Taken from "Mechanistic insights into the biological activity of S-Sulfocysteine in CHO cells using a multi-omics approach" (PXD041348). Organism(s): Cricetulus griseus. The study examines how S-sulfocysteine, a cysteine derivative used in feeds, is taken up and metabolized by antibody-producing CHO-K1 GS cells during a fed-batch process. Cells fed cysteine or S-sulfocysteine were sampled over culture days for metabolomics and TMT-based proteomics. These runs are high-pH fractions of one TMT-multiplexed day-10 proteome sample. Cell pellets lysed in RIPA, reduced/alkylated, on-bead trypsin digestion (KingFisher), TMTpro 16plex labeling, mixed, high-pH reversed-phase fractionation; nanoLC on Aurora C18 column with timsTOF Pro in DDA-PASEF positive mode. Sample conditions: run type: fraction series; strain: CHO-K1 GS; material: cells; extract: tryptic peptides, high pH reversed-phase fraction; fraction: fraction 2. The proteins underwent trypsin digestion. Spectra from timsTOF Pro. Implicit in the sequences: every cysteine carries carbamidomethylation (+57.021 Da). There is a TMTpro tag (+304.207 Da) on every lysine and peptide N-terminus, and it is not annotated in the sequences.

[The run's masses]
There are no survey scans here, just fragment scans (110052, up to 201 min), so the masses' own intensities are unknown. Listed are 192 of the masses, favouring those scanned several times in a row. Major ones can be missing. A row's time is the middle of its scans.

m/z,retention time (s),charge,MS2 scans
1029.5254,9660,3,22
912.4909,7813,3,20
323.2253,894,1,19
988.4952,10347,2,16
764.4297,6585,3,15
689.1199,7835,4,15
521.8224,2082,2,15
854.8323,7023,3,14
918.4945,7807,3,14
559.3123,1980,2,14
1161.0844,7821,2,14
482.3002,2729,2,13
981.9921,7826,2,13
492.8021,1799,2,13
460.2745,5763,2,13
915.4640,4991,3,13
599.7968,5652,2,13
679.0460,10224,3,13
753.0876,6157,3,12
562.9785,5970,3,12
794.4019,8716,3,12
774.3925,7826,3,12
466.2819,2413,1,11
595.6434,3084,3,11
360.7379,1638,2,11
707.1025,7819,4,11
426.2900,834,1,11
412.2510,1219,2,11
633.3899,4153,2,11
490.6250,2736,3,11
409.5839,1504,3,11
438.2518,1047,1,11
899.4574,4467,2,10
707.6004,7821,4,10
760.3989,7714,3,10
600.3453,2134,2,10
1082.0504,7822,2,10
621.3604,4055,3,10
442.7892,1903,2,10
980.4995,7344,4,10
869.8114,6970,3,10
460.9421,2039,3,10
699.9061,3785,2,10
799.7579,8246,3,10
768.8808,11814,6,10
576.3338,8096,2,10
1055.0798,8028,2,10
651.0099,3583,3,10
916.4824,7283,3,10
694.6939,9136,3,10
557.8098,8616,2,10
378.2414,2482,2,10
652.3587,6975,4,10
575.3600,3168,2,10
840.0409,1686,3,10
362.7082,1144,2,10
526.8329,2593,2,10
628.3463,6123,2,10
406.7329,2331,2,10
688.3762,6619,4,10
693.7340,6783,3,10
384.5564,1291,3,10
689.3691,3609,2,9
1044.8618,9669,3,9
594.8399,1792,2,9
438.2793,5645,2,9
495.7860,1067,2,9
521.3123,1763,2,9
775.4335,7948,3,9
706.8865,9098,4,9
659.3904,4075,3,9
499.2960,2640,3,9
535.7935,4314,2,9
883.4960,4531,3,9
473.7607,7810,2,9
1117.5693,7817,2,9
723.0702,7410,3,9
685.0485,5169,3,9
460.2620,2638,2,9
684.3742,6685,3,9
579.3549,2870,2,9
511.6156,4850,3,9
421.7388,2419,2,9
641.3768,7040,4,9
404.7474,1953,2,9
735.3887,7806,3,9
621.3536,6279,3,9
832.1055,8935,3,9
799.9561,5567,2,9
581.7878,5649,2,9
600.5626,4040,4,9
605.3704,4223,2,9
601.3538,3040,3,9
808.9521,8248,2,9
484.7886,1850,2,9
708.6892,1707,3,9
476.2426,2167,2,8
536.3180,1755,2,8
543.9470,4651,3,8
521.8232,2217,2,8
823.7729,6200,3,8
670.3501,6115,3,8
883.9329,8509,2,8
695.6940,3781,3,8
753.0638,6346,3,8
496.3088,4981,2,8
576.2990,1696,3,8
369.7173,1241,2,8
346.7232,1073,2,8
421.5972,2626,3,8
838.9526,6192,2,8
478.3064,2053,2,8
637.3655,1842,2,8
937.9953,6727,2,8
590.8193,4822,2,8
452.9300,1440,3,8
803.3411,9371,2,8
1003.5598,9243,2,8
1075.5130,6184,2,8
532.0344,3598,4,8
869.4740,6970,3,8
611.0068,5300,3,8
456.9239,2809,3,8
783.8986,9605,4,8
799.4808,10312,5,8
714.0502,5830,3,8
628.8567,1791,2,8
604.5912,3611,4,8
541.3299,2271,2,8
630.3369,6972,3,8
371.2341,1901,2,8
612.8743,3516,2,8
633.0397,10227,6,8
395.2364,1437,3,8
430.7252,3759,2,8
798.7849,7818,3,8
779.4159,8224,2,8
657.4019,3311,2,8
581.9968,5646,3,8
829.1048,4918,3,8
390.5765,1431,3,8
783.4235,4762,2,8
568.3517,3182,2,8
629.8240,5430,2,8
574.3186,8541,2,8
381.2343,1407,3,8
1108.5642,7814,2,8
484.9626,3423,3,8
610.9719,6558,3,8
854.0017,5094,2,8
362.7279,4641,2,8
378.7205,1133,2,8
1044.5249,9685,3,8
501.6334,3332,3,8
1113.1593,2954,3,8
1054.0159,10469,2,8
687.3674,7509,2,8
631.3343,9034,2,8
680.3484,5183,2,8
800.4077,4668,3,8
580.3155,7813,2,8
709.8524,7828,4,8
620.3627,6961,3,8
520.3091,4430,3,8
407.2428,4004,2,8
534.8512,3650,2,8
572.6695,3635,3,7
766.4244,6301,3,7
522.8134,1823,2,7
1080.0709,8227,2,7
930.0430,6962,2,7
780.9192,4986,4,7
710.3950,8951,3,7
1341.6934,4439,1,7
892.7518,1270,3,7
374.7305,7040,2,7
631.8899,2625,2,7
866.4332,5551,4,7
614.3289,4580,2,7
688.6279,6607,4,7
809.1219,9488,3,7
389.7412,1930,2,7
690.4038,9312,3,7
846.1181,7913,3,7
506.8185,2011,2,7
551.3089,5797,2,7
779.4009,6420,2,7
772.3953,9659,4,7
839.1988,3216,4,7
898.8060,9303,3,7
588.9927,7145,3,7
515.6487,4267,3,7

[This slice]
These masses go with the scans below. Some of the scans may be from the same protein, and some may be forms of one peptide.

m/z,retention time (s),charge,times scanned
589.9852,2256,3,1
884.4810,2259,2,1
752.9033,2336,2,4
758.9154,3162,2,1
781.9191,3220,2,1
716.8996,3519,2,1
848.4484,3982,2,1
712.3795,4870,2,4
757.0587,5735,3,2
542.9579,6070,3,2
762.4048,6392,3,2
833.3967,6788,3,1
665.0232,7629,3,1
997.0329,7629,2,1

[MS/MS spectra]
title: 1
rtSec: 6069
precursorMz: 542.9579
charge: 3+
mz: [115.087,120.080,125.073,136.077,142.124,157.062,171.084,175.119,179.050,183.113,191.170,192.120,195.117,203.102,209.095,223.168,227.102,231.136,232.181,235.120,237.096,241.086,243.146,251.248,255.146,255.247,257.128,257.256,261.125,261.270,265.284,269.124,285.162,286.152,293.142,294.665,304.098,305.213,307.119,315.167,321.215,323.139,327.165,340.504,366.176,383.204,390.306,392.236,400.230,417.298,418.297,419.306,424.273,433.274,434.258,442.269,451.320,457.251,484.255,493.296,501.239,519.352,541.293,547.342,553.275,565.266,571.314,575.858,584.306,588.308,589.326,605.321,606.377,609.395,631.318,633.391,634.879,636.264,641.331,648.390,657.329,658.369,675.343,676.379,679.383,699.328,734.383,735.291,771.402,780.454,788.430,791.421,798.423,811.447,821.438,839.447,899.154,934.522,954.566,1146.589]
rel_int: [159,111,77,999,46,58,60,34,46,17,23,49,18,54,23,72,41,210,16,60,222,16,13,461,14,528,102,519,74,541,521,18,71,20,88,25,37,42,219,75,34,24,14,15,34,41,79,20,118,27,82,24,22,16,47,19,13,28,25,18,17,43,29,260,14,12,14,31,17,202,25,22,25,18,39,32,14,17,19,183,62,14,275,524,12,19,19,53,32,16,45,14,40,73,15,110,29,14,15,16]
Fragment matches:
175.119  y1 +R
400.230  y3 +PQ
588.308  y5 +ST
675.343  y6 +S
788.430  y7 +L
418.297  b1 +L
547.342  b2 +E
676.379  b3 +E
839.447  b4 +Y
286.152  y2-NH3
383.204  y3-NH3
484.255  y4-NH3
657.329  y6-H2O
771.402  y7-NH3
658.369  b3-H2O
821.438  b4-H2O
934.522  b5-H2O
390.306  a1
519.352  a2
648.390  a3
811.447  a4
327.165  int TPQ
136.077  immonium Y
305.213  cleaved tag
Top hit: LEEYLSSTPQR (confidence 99%)
Protein: Dolichyl-diphosphooligosaccharide--protein glycosyltransferase subunit DAD1 (Dad1, G3HRC5)

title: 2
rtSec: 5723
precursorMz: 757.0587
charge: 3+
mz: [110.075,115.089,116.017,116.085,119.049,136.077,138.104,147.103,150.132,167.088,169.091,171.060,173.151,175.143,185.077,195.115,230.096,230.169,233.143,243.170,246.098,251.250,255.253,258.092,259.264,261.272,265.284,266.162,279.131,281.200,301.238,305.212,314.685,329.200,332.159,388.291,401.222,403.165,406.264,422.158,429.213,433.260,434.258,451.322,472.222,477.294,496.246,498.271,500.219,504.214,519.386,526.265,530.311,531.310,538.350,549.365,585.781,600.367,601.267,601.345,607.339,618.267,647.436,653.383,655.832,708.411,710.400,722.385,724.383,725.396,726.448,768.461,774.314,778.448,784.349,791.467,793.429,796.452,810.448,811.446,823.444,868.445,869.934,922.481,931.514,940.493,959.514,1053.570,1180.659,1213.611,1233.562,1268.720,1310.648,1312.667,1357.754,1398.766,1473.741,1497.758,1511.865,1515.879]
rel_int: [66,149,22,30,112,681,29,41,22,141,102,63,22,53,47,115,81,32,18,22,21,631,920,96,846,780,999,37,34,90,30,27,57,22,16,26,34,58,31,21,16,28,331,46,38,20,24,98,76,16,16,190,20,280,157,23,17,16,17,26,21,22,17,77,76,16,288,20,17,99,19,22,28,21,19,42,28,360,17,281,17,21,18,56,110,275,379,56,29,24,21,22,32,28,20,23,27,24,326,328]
Fragment matches:
451.322  y1 +K
538.350  y2 +S
653.383  y3 +D
710.400  y4 +G
811.446  y5 +T
940.493  y6 +E
1053.570  y7 +I
1213.611  y8 +C
1310.648  y9 +P
655.832  y9++
1473.741  y10 +Y
869.934  y13++ +PPA
434.258  b1 +E
531.310  b2 +P
796.452  b5 +PPA
959.514  b6 +Y
793.429  y5-H2O
922.481  y6-H2O
778.448  b5-H2O
406.264  a1
600.367  a3
768.461  a5
931.514  a6
332.159  int PAY
403.165  int CIE
429.213  int PPAY
500.219  int PCIE
504.214  int CIET
526.265  int PPPAY
601.267  int PCIET
136.077  immonium Y
305.212  cleaved tag
Top hit: EPPPAYPCIETGDSK (confidence 99%)
Protein: Protein N-terminal glutamine amidohydrolase (LOC103158908, A0A3L7IR54)

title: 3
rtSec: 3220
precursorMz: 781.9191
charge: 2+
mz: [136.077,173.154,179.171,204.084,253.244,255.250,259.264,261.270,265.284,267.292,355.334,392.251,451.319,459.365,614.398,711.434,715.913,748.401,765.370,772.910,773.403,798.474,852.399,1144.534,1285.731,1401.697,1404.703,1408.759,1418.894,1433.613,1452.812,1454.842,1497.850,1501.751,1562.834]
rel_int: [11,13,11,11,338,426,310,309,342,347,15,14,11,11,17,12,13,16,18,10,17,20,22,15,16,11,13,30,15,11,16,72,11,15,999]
Fragment matches:
451.319  y1 +K
711.434  y3 +PY
798.474  y4 +S
765.370  b5
852.399  b6 +S
772.910  p-H2O++
773.403  p-NH3++
1562.834  p
136.077  immonium Y
Top hit: NSGSDSPYK (confidence 90%)
Protein: S phase cyclin A-associated protein in the endoplasmic reticulum isoform X1 (Scaper, A0A9J7JMI6)

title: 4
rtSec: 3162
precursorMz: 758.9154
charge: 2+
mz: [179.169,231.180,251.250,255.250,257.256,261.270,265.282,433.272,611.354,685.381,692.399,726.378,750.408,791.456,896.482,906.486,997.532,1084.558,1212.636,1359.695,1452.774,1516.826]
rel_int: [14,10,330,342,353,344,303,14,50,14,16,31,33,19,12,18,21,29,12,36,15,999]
Fragment matches:
611.354  y2 +CK
726.378  y3 +D
896.482  y5 +AV
997.532  y6 +T
1084.558  y7 +S
433.272  b1 +Q
692.399  b4 +STA
791.456  b5 +V
906.486  b6 +D
750.408  p-NH3++
1516.826  p
Top hit: QSTAVDCK (confidence 90%)
Protein: S phase cyclin A-associated protein in the endoplasmic reticulum isoform X1 (Scaper, A0A9J7JMI6)

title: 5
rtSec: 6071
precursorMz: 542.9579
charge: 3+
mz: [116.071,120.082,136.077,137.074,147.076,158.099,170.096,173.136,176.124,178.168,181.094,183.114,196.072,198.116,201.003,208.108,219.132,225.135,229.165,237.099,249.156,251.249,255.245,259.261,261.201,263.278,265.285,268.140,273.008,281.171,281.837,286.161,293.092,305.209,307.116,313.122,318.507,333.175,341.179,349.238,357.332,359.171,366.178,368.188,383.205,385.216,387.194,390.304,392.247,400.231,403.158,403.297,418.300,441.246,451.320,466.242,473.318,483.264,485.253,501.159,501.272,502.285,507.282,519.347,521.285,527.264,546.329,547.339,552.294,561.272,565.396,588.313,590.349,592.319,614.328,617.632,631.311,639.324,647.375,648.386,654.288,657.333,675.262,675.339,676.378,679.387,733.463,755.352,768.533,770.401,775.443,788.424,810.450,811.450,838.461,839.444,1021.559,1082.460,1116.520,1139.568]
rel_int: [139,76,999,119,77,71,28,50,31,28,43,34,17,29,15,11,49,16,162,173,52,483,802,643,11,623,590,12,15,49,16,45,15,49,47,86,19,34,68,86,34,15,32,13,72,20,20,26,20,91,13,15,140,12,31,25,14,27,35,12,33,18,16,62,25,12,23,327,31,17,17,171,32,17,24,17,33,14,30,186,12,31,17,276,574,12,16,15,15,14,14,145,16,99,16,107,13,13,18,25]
Same precursor as scan 1 and at about the same time. The peaks in common include that scan's b1, b2, b3, b4, y3, y5, y6 and y7.
Fragment matches:
400.231  y3 +PQR
501.272  y4 +T
588.313  y5 +S
675.339  y6 +S
788.424  y7 +L
418.300  b1 +L
547.339  b2 +E
676.378  b3 +E
839.444  b4 +Y
383.205  y3-NH3
483.264  y4-H2O
657.333  y6-H2O
770.401  y7-H2O
1021.559  b6-H2O
390.304  a1
519.347  a2
648.386  a3
811.450  a4
136.077  immonium Y
Top hit: LEEYLSSTPQR (confidence 99%)
Protein: Dolichyl-diphosphooligosaccharide--protein glycosyltransferase subunit DAD1 (Dad1, G3HRC5)

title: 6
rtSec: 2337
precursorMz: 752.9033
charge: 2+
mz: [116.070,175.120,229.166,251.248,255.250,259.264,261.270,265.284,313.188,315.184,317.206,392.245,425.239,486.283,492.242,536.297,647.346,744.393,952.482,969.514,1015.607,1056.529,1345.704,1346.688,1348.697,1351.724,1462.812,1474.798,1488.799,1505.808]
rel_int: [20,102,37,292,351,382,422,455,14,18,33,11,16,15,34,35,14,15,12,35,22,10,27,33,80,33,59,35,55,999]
Fragment matches:
175.120  y1 +R
647.346  y7
969.514  y10 +PPQ
1056.529  y11 +S
392.245  b1 +S
536.297  b3 +GS
952.482  y10-NH3
744.393  p-NH3++
Top hit: SGSPPQSAGASVR (confidence 90%)
Protein: Neogenin (Neo1, A0A8C2MYE1)

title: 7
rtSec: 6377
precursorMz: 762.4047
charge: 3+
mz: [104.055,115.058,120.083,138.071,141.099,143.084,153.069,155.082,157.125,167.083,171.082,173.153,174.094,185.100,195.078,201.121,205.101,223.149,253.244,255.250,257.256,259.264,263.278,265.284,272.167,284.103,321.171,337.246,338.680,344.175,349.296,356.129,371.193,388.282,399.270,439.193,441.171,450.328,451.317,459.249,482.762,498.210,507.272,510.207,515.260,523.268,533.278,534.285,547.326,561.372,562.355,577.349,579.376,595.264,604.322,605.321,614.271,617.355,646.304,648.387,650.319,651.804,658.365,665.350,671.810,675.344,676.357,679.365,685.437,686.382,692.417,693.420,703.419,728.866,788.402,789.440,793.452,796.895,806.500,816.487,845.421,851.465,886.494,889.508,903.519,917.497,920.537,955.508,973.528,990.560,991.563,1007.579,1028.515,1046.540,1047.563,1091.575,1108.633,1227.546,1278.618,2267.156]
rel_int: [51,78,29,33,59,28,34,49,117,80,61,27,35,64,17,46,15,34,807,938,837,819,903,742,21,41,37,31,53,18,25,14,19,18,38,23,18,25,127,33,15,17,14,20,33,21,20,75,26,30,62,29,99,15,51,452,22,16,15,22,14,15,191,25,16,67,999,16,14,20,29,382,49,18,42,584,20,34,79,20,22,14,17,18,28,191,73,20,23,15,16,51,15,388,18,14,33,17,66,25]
Fragment matches:
451.317  y1 +K
579.376  y2 +Q
693.420  y3 +N
806.500  y4 +I
920.537  y5 +N
1007.579  y6 +S
1108.633  y7 +T
534.285  b3 +GDG
605.321  b4 +A
676.357  b5 +A
789.440  b6 +L
917.497  b7 +Q
1046.540  b8 +E
1278.618  b10 +MT
562.355  y2-NH3
903.519  y5-NH3
990.560  y6-NH3
459.249  b2-H2O
1028.515  b8-H2O
889.508  a7
371.193  int LQE
104.055  immonium M
991.563  y6-NH3 isotope
Top hit: GDGAALQEMTSNINQK (confidence 99%)
Protein: Pre-rRNA-processing protein TSR2 homolog (Tsr2, A0A061HUT4)

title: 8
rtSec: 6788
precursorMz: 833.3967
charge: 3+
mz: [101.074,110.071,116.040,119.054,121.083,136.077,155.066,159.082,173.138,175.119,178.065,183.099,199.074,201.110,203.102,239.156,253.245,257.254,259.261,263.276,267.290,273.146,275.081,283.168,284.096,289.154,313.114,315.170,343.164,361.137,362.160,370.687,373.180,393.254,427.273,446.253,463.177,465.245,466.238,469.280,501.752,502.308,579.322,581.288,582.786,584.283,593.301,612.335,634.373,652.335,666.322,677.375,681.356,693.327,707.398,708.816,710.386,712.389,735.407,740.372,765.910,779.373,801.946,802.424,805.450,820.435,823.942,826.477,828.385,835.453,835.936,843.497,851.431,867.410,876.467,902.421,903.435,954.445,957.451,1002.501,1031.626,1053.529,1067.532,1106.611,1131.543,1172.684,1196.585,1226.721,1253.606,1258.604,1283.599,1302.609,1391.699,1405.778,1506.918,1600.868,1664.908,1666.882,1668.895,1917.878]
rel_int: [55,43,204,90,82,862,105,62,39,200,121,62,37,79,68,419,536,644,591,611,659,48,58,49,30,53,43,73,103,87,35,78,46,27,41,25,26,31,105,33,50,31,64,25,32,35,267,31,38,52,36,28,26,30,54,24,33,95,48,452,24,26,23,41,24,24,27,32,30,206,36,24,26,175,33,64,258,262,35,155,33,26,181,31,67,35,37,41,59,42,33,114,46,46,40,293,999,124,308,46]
Fragment matches:
175.119  y1 +R
466.238  y3 +YQ
579.322  y4 +L
867.410  y6 +CQ
954.445  y7 +S
1067.532  y8 +L
1196.585  y9 +E
1253.606  y10 +G
465.245  b1 +C
593.301  b2 +Q
740.372  b3 +F
903.435  b4 +Y
1002.501  b5 +V
1131.543  b6 +E
1302.609  b8 +NG
136.077  immonium Y
Top hit: CQFYVENGELSCQLYQR (confidence 99%)
Protein: Thymidylate synthase (H671_2g7347, A0A061ICZ5)

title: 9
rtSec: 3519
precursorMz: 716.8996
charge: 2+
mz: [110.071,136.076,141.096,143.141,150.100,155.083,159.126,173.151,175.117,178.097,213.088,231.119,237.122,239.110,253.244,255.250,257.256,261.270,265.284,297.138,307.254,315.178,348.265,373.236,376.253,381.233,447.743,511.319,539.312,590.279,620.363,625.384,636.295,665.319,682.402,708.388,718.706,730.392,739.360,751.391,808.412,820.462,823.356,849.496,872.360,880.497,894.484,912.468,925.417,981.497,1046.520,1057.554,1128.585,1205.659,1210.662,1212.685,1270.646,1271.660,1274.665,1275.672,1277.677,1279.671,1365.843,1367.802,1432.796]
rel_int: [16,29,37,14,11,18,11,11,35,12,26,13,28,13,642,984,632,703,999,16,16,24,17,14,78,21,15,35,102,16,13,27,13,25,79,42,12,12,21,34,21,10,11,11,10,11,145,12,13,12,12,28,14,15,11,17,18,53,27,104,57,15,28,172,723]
Fragment matches: -
Top hit: unidentified

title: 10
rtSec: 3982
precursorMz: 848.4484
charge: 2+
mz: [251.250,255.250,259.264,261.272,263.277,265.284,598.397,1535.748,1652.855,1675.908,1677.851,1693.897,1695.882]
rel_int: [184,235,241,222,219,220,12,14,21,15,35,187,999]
Fragment matches:
598.397  y2 +FK
1695.882  p
Top hit: TTECSNTFK (confidence 60%); something unlisted (confidence 40%)
Protein: WD40 repeat-containing protein SMU1 (SMU1, Q76B40), if the peptide is right

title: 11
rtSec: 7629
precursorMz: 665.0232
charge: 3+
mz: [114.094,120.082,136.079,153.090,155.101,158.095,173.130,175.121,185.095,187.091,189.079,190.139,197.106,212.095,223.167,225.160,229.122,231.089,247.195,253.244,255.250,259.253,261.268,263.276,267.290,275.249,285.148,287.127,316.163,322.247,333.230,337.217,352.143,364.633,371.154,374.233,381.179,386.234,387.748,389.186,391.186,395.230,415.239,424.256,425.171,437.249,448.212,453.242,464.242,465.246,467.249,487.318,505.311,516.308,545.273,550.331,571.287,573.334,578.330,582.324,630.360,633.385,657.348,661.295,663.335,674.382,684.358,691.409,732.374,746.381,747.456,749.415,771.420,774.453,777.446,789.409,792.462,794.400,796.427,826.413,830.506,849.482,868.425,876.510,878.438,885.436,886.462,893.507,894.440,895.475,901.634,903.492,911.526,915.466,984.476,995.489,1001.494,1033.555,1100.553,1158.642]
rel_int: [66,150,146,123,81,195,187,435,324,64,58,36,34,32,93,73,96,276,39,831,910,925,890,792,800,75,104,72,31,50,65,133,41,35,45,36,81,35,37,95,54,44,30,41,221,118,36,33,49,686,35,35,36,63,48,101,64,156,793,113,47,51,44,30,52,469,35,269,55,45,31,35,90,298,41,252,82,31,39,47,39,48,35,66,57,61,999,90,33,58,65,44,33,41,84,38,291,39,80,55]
Fragment matches:
175.121  y1 +R
516.308  y4 +IID
573.334  y5 +G
674.382  y6 +T
789.409  y7 +D
886.462  y8 +P
1001.494  y9 +D
1100.553  y10 +V
465.246  b1 +C
578.330  b2 +I
691.409  b3 +L
792.462  b4 +T
893.507  b5 +T
158.095  y1-NH3
657.348  y6-NH3
984.476  y9-NH3
774.453  b4-H2O
437.249  a1
550.331  a2
371.154  int PDTG
Top hit: CILTTVDPDTGIIDR (confidence 99%)
Protein: Mitochondrial amidoxime reducing component 2 (Mtarc2, A0A3L7HI52)

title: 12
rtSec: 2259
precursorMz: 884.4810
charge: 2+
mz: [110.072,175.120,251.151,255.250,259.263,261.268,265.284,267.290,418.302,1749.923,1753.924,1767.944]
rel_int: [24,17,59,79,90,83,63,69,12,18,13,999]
Fragment matches:
175.120  y1 +R
418.302  b1 +L
1767.944  p
110.072  immonium H
Top hit: LHSAAQQQGAEAPR (confidence 60%); something unlisted (confidence 40%)
Protein: Thymidylate synthase (H671_2g7347, A0A061ICZ5), if the peptide is right

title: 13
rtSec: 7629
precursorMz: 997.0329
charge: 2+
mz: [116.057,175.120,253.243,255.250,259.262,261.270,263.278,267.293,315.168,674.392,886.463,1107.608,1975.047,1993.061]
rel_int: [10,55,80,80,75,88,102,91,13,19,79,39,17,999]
The same neutral mass as scan 11, in a different charge state and at about the same time. Recurring here: scan 11's y1, y6 and y8.
Fragment matches:
175.120  y1 +R
674.392  y6
886.463  y8 +PD
1107.608  b7
1993.061  p
Top hit: CILTTVDPDTGIIDR (confidence 60%); something unlisted (confidence 40%)
Protein: Mitochondrial amidoxime reducing component 2 (Mtarc2, A0A3L7HI52), if the peptide is right

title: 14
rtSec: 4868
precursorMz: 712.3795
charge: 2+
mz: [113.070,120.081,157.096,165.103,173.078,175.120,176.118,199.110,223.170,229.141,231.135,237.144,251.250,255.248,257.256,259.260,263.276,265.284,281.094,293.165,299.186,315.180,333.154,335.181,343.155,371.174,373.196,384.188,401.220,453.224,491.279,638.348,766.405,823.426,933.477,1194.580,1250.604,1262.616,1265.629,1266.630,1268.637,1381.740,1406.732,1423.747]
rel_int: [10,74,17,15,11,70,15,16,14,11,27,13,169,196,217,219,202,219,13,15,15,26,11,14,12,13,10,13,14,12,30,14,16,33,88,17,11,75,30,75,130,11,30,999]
Fragment matches:
175.120  y1 +R
401.220  y3 +PE
933.477  y8
491.279  b2 +AD
638.348  b3 +F
766.405  b4 +Q
823.426  b5 +G
384.188  y3-NH3
1423.747  p
120.081  immonium F
Top hit: ADFQGISPER (confidence 90%)
Protein: Dolichyl-diphosphooligosaccharide--protein glycosyltransferase subunit DAD1 (Dad1, G3HRC5)

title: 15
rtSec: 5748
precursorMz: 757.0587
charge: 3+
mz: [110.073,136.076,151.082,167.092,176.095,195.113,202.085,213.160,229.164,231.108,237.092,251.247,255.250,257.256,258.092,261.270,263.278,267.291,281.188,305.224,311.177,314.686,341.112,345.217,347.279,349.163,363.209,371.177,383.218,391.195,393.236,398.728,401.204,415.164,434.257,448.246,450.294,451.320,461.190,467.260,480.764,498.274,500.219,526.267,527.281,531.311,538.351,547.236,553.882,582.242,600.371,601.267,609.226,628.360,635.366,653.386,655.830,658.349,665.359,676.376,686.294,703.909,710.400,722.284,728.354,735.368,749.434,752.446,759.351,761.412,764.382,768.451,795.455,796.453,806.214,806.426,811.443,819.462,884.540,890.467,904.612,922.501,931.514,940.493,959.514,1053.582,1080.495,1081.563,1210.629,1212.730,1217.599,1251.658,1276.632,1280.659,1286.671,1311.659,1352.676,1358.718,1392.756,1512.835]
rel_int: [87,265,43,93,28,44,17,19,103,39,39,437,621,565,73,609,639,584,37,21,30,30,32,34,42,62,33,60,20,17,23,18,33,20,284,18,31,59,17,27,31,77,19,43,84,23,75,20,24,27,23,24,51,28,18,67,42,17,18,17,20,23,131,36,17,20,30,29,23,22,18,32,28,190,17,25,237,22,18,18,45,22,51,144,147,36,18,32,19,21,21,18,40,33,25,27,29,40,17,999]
The same precursor as scan 2 and at about the same time. Recurring here: that scan's y1, y2, y3, y4, y5, y6, y7 and y9++.
Fragment matches:
451.320  y1 +K
538.351  y2 +S
653.386  y3 +D
710.400  y4 +G
811.443  y5 +T
940.493  y6 +E
1053.582  y7 +I
527.281  y7++
655.830  y9++ +PC
434.257  b1 +E
531.311  b2 +P
628.360  b3 +P
796.453  b5 +PA
959.514  b6 +Y
635.366  y3-H2O
728.354  y10-H2O++
764.382  y11-NH3++
1311.659  b9-H2O
600.371  a3
371.177  int PCI
401.204  int IETG
500.219  int PCIE
526.267  int PPPAY
601.267  int PCIET
686.294  int PPAYPC
136.076  immonium Y
Top hit: EPPPAYPCIETGDSK (confidence 99%)
Protein: Protein N-terminal glutamine amidohydrolase (LOC103158908, A0A3L7IR54)

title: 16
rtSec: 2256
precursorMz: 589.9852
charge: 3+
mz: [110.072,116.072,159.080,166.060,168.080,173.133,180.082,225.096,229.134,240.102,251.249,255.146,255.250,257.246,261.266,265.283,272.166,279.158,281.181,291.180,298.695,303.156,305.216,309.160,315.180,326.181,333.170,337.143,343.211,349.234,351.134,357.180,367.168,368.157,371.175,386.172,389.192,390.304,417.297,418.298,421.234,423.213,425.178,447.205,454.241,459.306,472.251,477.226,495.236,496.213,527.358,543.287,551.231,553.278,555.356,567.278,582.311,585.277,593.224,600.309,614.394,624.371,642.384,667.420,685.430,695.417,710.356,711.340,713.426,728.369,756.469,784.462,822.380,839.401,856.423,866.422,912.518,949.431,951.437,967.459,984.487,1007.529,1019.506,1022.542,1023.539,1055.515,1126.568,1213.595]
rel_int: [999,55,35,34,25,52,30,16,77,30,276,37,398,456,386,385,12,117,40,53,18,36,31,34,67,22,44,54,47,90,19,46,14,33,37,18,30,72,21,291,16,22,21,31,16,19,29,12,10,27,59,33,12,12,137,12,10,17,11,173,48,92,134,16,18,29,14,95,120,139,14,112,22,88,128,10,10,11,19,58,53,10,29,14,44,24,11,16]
Fragment matches:
343.211  y3 +APR
472.251  y4 +E
543.287  y5 +A
600.309  y6 +G
728.369  y7 +Q
856.423  y8 +Q
984.487  y9 +Q
1055.515  y10 +A
1126.568  y11 +A
1213.595  y12 +S
418.298  b1 +L
555.356  b2 +H
642.384  b3 +S
713.426  b4 +A
784.462  b5 +A
912.518  b6 +Q
255.146  y2-NH3
326.181  y3-NH3
454.241  y4-H2O
710.356  y7-H2O
711.340  y7-NH3
839.401  y8-NH3
967.459  y9-NH3
624.371  b3-H2O
695.417  b4-H2O
1023.539  b7-NH3
390.304  a1
527.358  a2
614.394  a3
685.430  a4
756.469  a5
225.096  int HS
110.072  immonium H
305.216  cleaved tag
Top hit: LHSAAQQQGAEAPR (confidence 99%)
Protein: Thymidylate synthase (H671_2g7347, A0A061ICZ5)

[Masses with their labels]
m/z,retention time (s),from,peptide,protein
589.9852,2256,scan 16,LHSAAQQQGAEAPR,Thymidylate synthase (A0A061ICZ5)
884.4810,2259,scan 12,LHSAAQQQGAEAPR (uncertain),"Thymidylate synthase (A0A061ICZ5), if the peptide is right"
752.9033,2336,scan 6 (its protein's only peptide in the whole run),SGSPPQSAGASVR,Neo1 (rests on one peptide)
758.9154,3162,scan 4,QSTAVDCK,Scaper
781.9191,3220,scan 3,NSGSDSPYK,Scaper
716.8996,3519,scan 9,unassigned,-
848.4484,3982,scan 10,TTECSNTFK (uncertain),"SMU1, if the peptide is right"
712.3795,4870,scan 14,ADFQGISPER,Dad1
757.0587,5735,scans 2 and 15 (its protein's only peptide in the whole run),EPPPAYPCIETGDSK,Protein N-terminal glutamine amidohydrolase (A0A3L7IR54) (rests on one peptide)
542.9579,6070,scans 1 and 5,LEEYLSSTPQR,Dad1
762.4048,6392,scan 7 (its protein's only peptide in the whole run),GDGAALQEMTSNINQK,Tsr2 (rests on one peptide)
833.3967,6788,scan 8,CQFYVENGELSCQLYQR,Thymidylate synthase (A0A061ICZ5)
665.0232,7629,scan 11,CILTTVDPDTGIIDR,Mtarc2
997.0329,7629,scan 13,CILTTVDPDTGIIDR (uncertain),"Mtarc2, if the peptide is right"

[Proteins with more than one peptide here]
- Scans 1, 5 and 14: 2 peptides of Dolichyl-diphosphooligosaccharide--protein glycosyltransferase subunit DAD1 (Dad1, G3HRC5). These scans cover residues 13-23 and 83-92 of its 113 residues.
- Scans 3 and 4: 2 peptides of S phase cyclin A-associated protein in the endoplasmic reticulum isoform X1 (Scaper, A0A9J7JMI6). These scans cover residues 65-72 and 896-904 of its 1402 residues.
- Scans 8 and 16: 2 peptides of Thymidylate synthase (H671_2g7347, A0A061ICZ5). These scans cover residues 8-21 and 222-238 of its 336 residues. Scan 12 may belong here too.